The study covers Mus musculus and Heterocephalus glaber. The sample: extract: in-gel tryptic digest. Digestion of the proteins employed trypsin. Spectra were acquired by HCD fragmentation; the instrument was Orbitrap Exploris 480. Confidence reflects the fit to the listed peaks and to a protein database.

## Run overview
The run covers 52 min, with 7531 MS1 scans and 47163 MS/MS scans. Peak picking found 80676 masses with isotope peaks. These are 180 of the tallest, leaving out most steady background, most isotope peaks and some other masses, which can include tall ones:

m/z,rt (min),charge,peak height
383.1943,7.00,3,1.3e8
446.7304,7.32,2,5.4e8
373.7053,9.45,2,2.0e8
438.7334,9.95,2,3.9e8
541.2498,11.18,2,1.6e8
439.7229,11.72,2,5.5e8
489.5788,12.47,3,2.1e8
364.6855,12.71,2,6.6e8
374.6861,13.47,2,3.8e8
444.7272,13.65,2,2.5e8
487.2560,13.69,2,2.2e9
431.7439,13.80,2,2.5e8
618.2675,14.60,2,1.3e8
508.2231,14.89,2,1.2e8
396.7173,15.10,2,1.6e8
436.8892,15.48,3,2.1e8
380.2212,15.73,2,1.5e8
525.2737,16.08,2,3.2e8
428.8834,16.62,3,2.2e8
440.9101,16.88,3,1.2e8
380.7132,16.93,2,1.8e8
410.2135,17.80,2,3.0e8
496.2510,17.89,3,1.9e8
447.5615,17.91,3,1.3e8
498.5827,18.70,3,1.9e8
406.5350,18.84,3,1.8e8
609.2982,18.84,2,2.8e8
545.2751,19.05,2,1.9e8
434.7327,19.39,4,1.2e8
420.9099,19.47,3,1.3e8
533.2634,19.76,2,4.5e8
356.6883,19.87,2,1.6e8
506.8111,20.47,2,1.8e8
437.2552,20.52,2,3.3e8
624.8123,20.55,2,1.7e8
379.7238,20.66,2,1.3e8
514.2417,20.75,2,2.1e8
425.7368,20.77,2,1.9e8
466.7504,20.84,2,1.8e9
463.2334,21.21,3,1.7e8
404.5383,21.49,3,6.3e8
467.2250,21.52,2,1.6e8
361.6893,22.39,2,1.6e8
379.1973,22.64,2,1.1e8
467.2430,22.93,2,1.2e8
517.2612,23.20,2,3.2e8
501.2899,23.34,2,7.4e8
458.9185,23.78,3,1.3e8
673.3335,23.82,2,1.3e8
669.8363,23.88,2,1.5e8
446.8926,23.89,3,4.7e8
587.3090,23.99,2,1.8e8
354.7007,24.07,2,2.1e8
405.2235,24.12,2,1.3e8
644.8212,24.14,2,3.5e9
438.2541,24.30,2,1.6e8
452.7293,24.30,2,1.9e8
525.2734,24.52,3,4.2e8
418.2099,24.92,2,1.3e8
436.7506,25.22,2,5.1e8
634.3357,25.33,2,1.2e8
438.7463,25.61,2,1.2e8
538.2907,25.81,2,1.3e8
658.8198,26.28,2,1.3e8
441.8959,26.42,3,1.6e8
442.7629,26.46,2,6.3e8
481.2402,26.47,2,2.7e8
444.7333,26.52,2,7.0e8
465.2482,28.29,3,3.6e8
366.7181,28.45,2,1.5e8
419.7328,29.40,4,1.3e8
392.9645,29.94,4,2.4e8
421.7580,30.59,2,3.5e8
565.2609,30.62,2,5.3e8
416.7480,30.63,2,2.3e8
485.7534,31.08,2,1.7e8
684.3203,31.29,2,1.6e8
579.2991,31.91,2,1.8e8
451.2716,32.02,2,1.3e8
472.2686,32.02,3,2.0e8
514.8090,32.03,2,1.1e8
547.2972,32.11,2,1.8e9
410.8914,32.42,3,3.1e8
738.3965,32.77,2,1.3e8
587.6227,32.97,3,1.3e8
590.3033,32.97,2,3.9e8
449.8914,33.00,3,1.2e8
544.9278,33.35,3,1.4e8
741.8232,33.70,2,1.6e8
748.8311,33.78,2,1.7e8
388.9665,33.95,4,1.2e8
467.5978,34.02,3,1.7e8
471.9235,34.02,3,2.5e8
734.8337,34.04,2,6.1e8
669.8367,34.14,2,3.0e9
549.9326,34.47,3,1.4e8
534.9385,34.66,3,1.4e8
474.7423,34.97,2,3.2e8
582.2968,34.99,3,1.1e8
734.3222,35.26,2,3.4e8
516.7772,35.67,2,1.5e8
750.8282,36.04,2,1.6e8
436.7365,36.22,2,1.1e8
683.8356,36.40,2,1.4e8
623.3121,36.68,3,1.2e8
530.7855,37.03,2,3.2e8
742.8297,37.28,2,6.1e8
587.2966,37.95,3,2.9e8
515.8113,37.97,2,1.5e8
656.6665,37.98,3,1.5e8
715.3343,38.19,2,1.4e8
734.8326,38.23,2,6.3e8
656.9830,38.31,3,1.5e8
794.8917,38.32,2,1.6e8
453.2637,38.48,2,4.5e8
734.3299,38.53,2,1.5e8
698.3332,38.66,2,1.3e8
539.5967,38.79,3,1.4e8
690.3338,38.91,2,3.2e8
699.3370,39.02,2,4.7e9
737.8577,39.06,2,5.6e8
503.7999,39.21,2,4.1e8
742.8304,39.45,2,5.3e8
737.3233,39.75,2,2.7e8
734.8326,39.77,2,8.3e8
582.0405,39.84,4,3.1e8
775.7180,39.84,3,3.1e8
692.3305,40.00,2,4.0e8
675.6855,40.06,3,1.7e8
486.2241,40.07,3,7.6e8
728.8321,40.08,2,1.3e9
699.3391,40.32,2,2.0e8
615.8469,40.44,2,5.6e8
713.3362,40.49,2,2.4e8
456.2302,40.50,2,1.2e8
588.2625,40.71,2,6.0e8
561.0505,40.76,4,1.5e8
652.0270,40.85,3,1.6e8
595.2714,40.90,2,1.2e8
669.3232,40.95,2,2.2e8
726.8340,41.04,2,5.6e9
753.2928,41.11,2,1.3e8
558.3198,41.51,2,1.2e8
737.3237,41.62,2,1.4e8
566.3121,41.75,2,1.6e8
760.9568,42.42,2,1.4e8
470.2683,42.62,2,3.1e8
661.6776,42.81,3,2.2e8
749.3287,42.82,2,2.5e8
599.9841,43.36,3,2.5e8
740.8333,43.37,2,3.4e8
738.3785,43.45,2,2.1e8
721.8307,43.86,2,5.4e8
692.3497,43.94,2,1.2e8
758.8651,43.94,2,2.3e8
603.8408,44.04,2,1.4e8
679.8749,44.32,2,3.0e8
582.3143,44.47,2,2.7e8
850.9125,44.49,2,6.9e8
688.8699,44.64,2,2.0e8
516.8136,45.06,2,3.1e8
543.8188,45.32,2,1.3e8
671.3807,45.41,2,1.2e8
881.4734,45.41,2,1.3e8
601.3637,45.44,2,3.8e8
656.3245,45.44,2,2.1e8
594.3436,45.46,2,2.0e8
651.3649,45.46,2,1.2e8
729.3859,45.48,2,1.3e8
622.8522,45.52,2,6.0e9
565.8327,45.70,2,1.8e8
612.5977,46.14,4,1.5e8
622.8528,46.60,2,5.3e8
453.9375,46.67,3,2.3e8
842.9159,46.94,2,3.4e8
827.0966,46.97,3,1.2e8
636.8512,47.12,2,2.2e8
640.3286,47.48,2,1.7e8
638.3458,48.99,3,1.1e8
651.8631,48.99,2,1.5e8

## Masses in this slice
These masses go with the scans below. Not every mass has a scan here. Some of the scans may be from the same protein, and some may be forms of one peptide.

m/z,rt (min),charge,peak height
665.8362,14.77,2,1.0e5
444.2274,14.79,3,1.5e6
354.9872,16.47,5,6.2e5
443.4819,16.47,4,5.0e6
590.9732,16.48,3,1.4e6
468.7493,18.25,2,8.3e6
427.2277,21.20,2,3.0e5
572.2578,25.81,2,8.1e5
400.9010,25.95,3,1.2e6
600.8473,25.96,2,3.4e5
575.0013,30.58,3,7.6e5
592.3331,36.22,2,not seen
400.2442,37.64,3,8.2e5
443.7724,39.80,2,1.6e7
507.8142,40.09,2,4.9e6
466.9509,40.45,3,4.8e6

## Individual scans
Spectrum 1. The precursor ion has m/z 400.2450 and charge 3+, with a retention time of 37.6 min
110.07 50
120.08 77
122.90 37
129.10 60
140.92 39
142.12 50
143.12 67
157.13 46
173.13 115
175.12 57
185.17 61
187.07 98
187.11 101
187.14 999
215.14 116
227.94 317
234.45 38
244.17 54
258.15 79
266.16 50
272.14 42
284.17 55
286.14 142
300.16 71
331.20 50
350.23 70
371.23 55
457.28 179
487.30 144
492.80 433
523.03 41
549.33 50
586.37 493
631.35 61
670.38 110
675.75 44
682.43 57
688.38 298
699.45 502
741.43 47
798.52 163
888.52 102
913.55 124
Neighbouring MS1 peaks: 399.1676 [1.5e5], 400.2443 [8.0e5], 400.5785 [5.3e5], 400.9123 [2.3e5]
Candidate peptides:
#1 TLADVLVRSPK: almost certain
Fragment ions: a2 at 187.14, y6 at 699.45, y5 at 586.37, y9++ at 492.80, y8++ at 457.28, y7 at 798.52, y4 at 487.30, int. ADV at 286.14, y8 at 913.55, b2 at 215.14, int. AD at 187.07, int. LAD at 300.16, y6++ at 350.23, y1-H2O at 129.10, y6-NH3 at 682.43, y2 at 244.17, y3 at 331.20, y10++ at 549.33

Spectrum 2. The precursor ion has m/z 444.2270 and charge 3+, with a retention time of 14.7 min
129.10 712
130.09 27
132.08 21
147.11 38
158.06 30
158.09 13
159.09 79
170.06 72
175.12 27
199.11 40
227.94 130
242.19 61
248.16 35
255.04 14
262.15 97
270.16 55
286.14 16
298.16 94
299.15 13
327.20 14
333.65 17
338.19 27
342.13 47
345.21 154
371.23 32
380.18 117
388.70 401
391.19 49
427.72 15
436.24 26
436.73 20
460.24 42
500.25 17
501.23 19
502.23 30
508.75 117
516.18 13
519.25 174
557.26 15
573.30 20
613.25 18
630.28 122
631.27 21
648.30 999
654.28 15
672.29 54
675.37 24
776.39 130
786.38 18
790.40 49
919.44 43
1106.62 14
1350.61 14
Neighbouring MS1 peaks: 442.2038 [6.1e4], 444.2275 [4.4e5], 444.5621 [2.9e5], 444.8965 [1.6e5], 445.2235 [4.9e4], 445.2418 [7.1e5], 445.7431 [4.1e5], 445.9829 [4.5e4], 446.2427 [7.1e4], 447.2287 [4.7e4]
Candidate peptides:
#1 WKPEDSKDPTK: almost certain
Fragment ions: y1-H2O at 129.10, y3 at 345.21, y9++ at 508.75, b2-NH3 at 298.16, immonium W at 159.09, y7 at 790.40, y8 at 919.44, y4 at 460.24, y1 at 147.11, y2 at 248.16, y6++ at 338.19, y1-NH3 at 130.09, y6 at 675.37, y3-H2O at 327.20, b2++ at 158.09

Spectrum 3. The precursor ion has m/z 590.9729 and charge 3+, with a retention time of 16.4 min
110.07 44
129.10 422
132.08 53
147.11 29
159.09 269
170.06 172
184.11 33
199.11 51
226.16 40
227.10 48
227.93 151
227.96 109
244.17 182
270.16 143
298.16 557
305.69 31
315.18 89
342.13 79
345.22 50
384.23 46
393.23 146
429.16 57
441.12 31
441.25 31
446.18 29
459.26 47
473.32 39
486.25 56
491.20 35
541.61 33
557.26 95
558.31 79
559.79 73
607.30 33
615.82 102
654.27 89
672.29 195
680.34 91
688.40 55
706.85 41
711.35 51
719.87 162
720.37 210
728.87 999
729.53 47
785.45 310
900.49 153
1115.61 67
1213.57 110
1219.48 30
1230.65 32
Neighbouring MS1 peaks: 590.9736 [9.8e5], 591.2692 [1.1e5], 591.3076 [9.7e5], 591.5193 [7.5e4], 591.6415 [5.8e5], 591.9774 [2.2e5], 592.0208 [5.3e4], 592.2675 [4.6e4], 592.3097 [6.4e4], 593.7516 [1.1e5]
Relative to scan 2, this peptide measures about 440.24 Da heavier. The peaks in common include that scan's y1. Moved by the same mass, divided by the ion's charge: scan 2's y2 to 688.40 (y6 here), y3 to 785.45 (y7 here), y4 to 900.49 (y8 here), y6 to 1115.61 (y10 here), y6++ to 558.31 (y10++ here).
Candidate peptides:
#1 WKPEDSKDPTKNTPK: almost certain
Fragment ions: y13++ at 728.87, b2-NH3 at 298.16, y1-H2O at 129.10, y7 at 785.45, immonium W at 159.09, y13-NH3++ at 720.37, int. PEDSKD at 672.29, y2 at 244.17, y13-H2O++ at 719.87, y8 at 900.49, y7++ at 393.23, y11++ at 615.82, int. PEDSK at 557.26, y12++ at 680.34, b2 at 315.18, int. PED at 342.13, y10++ at 558.31, y10 at 1115.61, int. PEDS at 429.16, y13+++ at 486.25, y6 at 688.40, int. PT at 199.11, y3 at 345.22, int. PE at 227.10, y4 at 459.26, y7-H2O++ at 384.23, y2-H2O at 226.16, y11-NH3++ at 607.30, y11 at 1230.65, y4-H2O at 441.25, y1 at 147.11

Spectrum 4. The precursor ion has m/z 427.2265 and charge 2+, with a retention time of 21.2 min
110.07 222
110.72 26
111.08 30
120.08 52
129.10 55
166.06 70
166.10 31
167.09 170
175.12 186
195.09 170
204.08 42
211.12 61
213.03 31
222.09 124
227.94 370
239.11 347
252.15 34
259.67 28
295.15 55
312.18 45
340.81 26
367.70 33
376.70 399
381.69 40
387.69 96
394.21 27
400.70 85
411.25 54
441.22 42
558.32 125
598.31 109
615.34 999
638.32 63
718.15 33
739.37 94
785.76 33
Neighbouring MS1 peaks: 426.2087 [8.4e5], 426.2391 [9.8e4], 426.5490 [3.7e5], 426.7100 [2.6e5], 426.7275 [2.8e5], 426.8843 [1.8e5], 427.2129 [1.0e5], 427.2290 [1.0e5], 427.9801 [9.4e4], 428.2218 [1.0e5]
Candidate peptides:
#1 THFGVHR: highly likely
Fragment ions: y5 at 615.34, y6++ at 376.70, b2 at 239.11, immonium H at 110.07, y1 at 175.12, y5-NH3 at 598.31, a2 at 211.12, y2-NH3 at 295.15, y3 at 411.25, immonium F at 120.08, y2 at 312.18, int. HFGV at 441.22

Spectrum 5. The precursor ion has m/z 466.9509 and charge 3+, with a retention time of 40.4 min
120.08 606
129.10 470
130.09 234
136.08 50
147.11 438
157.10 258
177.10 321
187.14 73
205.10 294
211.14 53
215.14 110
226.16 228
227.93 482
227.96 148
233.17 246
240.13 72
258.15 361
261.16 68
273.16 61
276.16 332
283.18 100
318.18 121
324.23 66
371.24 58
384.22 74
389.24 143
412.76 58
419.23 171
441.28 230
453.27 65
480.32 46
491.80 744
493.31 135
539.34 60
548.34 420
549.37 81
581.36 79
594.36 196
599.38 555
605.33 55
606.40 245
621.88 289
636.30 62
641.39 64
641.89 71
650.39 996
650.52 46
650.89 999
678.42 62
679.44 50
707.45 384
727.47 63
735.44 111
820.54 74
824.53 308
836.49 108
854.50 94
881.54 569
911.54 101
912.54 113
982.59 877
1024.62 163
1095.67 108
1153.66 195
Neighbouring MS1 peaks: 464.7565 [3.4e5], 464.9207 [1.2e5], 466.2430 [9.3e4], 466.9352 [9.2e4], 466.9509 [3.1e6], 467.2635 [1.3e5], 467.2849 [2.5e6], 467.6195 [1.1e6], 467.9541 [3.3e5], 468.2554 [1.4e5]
Candidate peptides:
#1 VGFITGPKPLIEK: almost certain
Fragment ions: y12++ 13C at 650.89, y12++ at 650.39, y9 at 982.59, y9++ at 491.80, immonium F at 120.08, y8 at 881.54, y5 at 599.38, a2 at 129.10, y1 at 147.11, y10++ at 548.34, y2-H2O at 258.15, y2 at 276.16, int. GF-CO at 177.10, y7 at 824.53, int. GF at 205.10, y11++ at 621.88, b2 at 157.10, int. FI-CO at 233.17, y1-NH3 at 130.09, y8++ at 441.28, int. PK at 226.16, int. GFIT at 419.23, y3 at 389.24, int. GFI at 318.18, int. IT at 215.14, y10 at 1095.67, int. GPK at 283.18, y5-H2O at 581.36, int. TGPK at 384.22, int. IT-CO at 187.14, int. FI at 261.16, int. PLI at 324.23, int. PLIE at 453.27, y6 at 727.47, int. PKPLIE at 678.42, y10-H2O++ at 539.34, y7++ at 412.76, int. PL at 211.14

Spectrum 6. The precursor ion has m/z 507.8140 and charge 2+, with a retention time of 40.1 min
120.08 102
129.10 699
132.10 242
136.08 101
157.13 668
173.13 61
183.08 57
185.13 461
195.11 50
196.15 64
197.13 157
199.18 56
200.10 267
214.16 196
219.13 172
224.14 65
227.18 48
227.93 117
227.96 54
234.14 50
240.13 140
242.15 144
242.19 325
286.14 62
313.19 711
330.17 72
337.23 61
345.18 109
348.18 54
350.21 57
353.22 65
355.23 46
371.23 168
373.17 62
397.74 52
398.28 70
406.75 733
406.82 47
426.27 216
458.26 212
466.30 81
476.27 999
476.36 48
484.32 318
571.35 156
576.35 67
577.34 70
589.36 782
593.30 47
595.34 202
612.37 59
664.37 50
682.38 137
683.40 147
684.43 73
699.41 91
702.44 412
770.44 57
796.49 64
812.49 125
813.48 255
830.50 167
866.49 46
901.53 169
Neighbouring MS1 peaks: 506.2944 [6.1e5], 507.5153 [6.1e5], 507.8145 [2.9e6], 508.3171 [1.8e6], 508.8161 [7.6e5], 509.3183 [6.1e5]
Candidate peptides:
#1 LAQIIKESL: highly likely
Fragment ions: y4 at 476.27, y5 at 589.36, y7-H2O++ at 406.75, b3 at 313.19, a2 at 157.13, b2 at 185.13, y6 at 702.44, int. IK at 242.19, int. AQ at 200.10, y7-NH3 at 813.48, y1 at 132.10, b4 at 426.27, y4-H2O at 458.26, int. QI-CO at 214.16, y2 at 219.13, y8 at 901.53, int. IKE at 371.23, y7 at 830.50, y5-H2O at 571.35, int. QI at 242.15, y7-H2O at 812.49, int. KES at 345.18, y6-H2O at 684.43, y3-H2O at 330.17, a4 at 398.28, int. IKE-H2O at 353.22, b7 at 796.49, int. II-CO at 199.18, y3 at 348.18, int. II at 227.18, b8-NH3 at 866.49

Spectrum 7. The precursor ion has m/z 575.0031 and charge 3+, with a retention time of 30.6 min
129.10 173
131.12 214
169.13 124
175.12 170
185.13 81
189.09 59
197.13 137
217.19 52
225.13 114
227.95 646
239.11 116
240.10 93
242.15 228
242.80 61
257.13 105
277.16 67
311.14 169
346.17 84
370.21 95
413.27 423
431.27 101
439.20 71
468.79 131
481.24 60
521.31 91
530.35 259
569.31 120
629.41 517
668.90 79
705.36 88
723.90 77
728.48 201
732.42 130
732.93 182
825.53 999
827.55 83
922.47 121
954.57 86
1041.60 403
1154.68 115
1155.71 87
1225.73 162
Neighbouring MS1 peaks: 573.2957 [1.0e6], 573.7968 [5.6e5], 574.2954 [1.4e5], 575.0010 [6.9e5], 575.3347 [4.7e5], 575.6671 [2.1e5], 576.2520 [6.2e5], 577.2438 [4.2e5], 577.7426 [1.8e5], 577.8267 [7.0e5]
Candidate peptides:
#1 LQQQALSEPVVVQKR: almost certain
Fragment ions: y7 at 825.53, y5 at 629.41, y7++ at 413.27, y9 at 1041.60, y4 at 530.35, b2 at 242.15, y6 at 728.48, y13-NH3++ at 732.93, y1 at 175.12, y11 at 1225.73, int. PV at 197.13, y8-H2O++ at 468.79, y13-H2O++ at 732.42, int. PV-CO at 169.13, b5 at 569.31, y10 at 1154.68, b2-NH3 at 225.13, int. QQ at 257.13, y3 at 431.27, b3 at 370.21, y9++ at 521.31, y8 at 954.57, int. AL at 185.13, b4-NH3 at 481.24

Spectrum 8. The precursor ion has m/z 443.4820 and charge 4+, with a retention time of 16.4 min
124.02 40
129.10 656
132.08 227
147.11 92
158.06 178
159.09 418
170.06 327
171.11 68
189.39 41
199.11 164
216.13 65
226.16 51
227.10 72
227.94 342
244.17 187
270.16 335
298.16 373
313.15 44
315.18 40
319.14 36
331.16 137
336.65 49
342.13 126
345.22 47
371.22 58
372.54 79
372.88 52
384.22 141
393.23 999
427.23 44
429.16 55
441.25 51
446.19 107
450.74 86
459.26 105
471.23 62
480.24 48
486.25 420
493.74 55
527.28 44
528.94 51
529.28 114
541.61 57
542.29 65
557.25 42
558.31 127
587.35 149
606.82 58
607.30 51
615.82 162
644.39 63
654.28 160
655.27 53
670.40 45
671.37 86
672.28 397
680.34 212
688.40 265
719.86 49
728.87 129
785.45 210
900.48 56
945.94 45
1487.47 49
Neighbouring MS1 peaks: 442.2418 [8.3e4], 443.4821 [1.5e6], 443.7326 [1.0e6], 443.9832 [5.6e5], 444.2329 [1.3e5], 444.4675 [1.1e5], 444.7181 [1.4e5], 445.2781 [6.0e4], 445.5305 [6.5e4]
The same neutral mass as scan 3, at another charge and at about the same time. Shared peaks include that scan's y7, y7++, y8, y10++, y11++, y12++, y13++ and y13+++.
Candidate peptides:
#1 WKPEDSKDPTKNTPK: almost certain
Fragment ions: y7++ at 393.23, y1-H2O at 129.10, y13+++ at 486.25, immonium W at 159.09, int. PEDSKD at 672.28, b2-NH3 at 298.16, y6 at 688.40, y12++ at 680.34, y7 at 785.45, y2 at 244.17, int. PT at 199.11, y11++ at 615.82, y5 at 587.35, y7-H2O++ at 384.22, int. DSK at 331.16, y13++ at 728.87, y10++ at 558.31, int. PED at 342.13, int. DSKD at 446.19, y4 at 459.26, y1 at 147.11, y6-NH3 at 671.37, y8++ at 450.74, y10+++ at 372.54, int. PE at 227.10, int. PT-CO at 171.11, int. SK at 216.13, y11-H2O++ at 606.82, y8 at 900.48, int. PEDS at 429.16, b8++ at 493.74, y14+++ at 528.94, y4-H2O at 441.25, y2-H2O at 226.16, y11-NH3++ at 607.30, y13-H2O++ at 719.86, y3 at 345.22, y6-H2O at 670.40, b2 at 315.18

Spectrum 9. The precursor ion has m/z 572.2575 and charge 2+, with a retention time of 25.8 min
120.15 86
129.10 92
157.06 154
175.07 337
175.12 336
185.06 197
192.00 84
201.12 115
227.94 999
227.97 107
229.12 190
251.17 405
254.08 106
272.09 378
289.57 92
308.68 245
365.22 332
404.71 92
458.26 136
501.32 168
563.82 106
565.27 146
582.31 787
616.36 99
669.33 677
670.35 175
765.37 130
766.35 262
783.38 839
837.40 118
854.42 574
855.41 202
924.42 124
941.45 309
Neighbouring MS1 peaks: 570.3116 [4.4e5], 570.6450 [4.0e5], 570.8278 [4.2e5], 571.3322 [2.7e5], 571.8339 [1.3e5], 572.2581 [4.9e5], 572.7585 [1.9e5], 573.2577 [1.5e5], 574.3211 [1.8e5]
Candidate peptides:
#1 DSSANSPYFR: almost certain
Fragment ions: y6 at 783.38, y4 at 582.31, y5 at 669.33, y7 at 854.42, b3-H2O at 272.09, a2 at 175.07, y1 at 175.12, y8 at 941.45, y6-NH3 at 766.35, b2-H2O at 185.06, y4-NH3 at 565.27, y6-H2O at 765.37, y8-NH3 at 924.42

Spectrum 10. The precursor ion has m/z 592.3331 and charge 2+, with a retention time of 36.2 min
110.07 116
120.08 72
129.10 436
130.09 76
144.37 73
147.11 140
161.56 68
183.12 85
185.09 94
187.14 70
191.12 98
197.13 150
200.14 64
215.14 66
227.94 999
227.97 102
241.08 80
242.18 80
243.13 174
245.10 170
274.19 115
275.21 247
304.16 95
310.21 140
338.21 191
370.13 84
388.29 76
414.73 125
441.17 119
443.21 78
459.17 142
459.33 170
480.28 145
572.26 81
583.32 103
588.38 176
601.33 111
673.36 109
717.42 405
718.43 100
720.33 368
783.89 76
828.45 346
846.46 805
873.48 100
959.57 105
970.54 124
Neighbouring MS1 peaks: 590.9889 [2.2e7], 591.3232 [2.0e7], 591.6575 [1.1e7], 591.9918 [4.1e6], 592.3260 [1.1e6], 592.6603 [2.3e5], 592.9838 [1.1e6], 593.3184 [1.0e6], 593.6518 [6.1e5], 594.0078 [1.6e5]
Candidate peptides:
#1 [Gln->pyro-Glu]-QLIEEEAIKK: almost certain
Fragment ions: y7 at 846.46, y1-H2O at 129.10, y6 at 717.42, y7-H2O at 828.45, y2 at 275.21, b3 at 338.21, y5 at 588.38, int. IE at 243.13, y4 at 459.33, a2 at 197.13, y8++ at 480.28, int. EEEA at 459.17, a3 at 310.21, y1 at 147.11, y7-H2O++ at 414.73, precursor-H2O++ at 583.32, int. IK at 242.18, int. EEAI at 443.21, y3 at 388.29, y1-NH3 at 130.09, int. IE-CO at 215.14

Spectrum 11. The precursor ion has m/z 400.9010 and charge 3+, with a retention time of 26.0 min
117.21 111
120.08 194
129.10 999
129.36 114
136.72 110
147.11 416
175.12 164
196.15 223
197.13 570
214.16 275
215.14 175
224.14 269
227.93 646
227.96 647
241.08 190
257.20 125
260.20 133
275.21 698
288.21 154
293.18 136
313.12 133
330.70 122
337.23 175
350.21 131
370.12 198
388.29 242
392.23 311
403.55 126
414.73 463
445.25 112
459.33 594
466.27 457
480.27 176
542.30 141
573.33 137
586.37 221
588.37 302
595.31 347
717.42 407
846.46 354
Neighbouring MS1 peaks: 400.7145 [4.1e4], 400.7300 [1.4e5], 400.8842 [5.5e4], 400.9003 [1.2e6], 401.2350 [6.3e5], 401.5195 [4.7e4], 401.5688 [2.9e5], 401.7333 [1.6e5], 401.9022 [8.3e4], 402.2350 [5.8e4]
Against scan 10, the neutral mass is about 17.03 Da heavier. Recurring here: that scan's y1, y2, y3, y4, y5, y6, y7 and y8++.
Candidate peptides:
#1 QLIEEEAIKK: almost certain
Fragment ions: y1-H2O at 129.10, y2 at 275.21, y4 at 459.33, y7-H2O++ at 414.73, b4-H2O at 466.27, y1 at 147.11, y6 at 717.42, y7 at 846.46, b5-H2O at 595.31, y5 at 588.37, a2 at 214.16, b2-H2O at 224.14, y3 at 388.29, y8++ at 480.27, b3-H2O at 337.23, y6-H2O++ at 350.21, y2-H2O at 257.20

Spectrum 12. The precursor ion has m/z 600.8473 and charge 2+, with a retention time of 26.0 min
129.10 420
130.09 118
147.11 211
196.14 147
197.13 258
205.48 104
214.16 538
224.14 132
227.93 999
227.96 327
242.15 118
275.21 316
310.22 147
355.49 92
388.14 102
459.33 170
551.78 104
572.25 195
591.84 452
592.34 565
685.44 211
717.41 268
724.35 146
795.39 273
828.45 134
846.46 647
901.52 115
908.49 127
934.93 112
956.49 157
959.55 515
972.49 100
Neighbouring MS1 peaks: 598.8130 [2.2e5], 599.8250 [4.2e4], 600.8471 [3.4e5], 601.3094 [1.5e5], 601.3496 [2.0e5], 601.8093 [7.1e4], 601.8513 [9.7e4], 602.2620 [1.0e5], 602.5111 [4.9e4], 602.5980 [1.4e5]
Same neutral mass as scan 11, at another charge and at about the same time. Shared peaks include that scan's y1, y2, y4, y6 and y7.
Candidate peptides:
#1 QLIEEEAIKK: almost certain
Fragment ions: y7 at 846.46, precursor-H2O++ 13C at 592.34, a2 at 214.16, y8 at 959.55, precursor-H2O++ at 591.84, y1-H2O at 129.10, y2 at 275.21, b7-H2O at 795.39, y6 at 717.41, y1 at 147.11, y4 at 459.33, b6-H2O at 724.35, y7-H2O at 828.45, b2-H2O at 224.14, y1-NH3 at 130.09, b2 at 242.15, int. EEE at 388.14

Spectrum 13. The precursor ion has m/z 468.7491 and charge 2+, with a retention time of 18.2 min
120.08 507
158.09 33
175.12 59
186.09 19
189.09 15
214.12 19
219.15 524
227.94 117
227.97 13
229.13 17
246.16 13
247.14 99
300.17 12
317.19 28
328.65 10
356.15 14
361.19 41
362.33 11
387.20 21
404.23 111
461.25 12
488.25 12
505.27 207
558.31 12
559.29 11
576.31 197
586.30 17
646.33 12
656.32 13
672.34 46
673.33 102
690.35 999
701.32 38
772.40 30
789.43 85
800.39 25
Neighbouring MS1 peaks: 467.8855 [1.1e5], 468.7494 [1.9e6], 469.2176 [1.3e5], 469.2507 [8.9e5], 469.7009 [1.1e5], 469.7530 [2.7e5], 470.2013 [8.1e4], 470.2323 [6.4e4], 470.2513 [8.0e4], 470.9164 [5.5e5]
Candidate peptides:
#1 FVNATSAAR: almost certain
Fragment ions: y7 at 690.35, a2 at 219.15, immonium F at 120.08, y5 at 505.27, y6 at 576.31, y4 at 404.23, b7-H2O at 673.33, b2 at 247.14, y8 at 789.43, y1 at 175.12, y7-H2O at 672.34, b3 at 361.19, y1-NH3 at 158.09, y8-NH3 at 772.40, y3 at 317.19, y4-NH3 at 387.20, int. NA at 186.09, int. VN at 214.12, int. TS at 189.09, y2 at 246.16, y3-NH3 at 300.17, y6-H2O at 558.31

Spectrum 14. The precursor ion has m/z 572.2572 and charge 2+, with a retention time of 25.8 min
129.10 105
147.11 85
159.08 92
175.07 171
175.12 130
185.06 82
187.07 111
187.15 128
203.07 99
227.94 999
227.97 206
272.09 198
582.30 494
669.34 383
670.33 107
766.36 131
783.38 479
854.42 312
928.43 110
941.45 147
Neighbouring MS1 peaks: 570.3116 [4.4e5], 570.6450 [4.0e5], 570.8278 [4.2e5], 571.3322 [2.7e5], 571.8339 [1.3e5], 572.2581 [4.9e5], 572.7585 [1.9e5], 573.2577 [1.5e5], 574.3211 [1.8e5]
Same precursor as scan 9 and at about the same time. Shared peaks include scan 9's y1, y4, y5, y6, y7 and y8.
Candidate peptides:
#1 DSSANSPYFR: almost certain
Fragment ions: y4 at 582.30, y6 at 783.38, y5 at 669.34, y7 at 854.42, b3-H2O at 272.09, a2 at 175.07, y8 at 941.45, y6-NH3 at 766.36, y1 at 175.12, b2 at 203.07, int. SA at 159.08, b2-H2O at 185.06

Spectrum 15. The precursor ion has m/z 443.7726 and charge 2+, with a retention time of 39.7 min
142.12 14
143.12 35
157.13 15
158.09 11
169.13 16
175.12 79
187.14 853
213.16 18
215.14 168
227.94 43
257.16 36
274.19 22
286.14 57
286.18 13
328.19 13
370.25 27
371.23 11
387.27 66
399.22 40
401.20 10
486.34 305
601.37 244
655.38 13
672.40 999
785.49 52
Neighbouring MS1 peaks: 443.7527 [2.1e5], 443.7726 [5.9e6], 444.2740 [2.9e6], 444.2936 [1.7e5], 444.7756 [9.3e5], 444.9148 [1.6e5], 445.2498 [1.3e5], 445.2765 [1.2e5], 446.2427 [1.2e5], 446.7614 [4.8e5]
Against scan 1, the neutral mass is about 312.18 Da lighter. The peaks in common include scan 1's b2. Moved by the same mass: that scan's y4 to 175.12 (y1 here), y5 to 274.19 (y2 here), y6 to 387.27 (y3 here), y7 to 486.34 (y4 here), y8 to 601.37 (y5 here).
Candidate peptides:
#1 TLADVLVR: almost certain
Fragment ions: y6 at 672.40, a2 at 187.14, y4 at 486.34, y5 at 601.37, b2 at 215.14, y1 at 175.12, y3 at 387.27, int. ADV at 286.14, y7 at 785.49, int. LADV at 399.22, y2-NH3 at 257.16, y3-NH3 at 370.25, y2 at 274.19, int. VL at 213.16, y6-NH3 at 655.38, y6-NH3++ at 328.19, b3 at 286.18, y1-NH3 at 158.09, b4 at 401.20

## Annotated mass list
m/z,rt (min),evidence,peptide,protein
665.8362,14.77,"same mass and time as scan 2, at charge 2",WKPEDSKDPTK,AADAT
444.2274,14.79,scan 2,WKPEDSKDPTK,AADAT
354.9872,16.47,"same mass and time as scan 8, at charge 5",WKPEDSKDPTKNTPK,AADAT
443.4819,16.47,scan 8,WKPEDSKDPTKNTPK,AADAT
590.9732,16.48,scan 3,WKPEDSKDPTKNTPK,AADAT
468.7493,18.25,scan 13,FVNATSAAR,AADAT
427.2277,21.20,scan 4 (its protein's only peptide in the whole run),THFGVHR,Sall3 (rests on one peptide)
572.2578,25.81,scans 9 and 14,DSSANSPYFR,AADAT
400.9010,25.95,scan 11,QLIEEEAIKK,AADAT
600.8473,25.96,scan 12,QLIEEEAIKK,AADAT
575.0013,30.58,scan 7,LQQQALSEPVVVQKR,Large ribosomal subunit protein bL28m (G5BXX3)
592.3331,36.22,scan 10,[Gln->pyro-Glu]-QLIEEEAIKK,AADAT
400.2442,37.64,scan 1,TLADVLVRSPK,AADAT
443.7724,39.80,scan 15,TLADVLVR,AADAT
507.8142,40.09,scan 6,LAQIIKESL,AADAT
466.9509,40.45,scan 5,VGFITGPKPLIEK,AADAT

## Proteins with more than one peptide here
- Scans 1, 2, 3, 5, 6, 8, 9, 10, 11, 12, 13, 14 and 15: 9 peptides of Kynurenine/alpha-aminoadipate aminotransferase, mitochondrial (AADAT, G5BC26, Heterocephalus glaber). These scans cover residues 6-14, 21-31, 178-192, 271-283, 368-377, 390-399 and 417-425 of its 425 residues.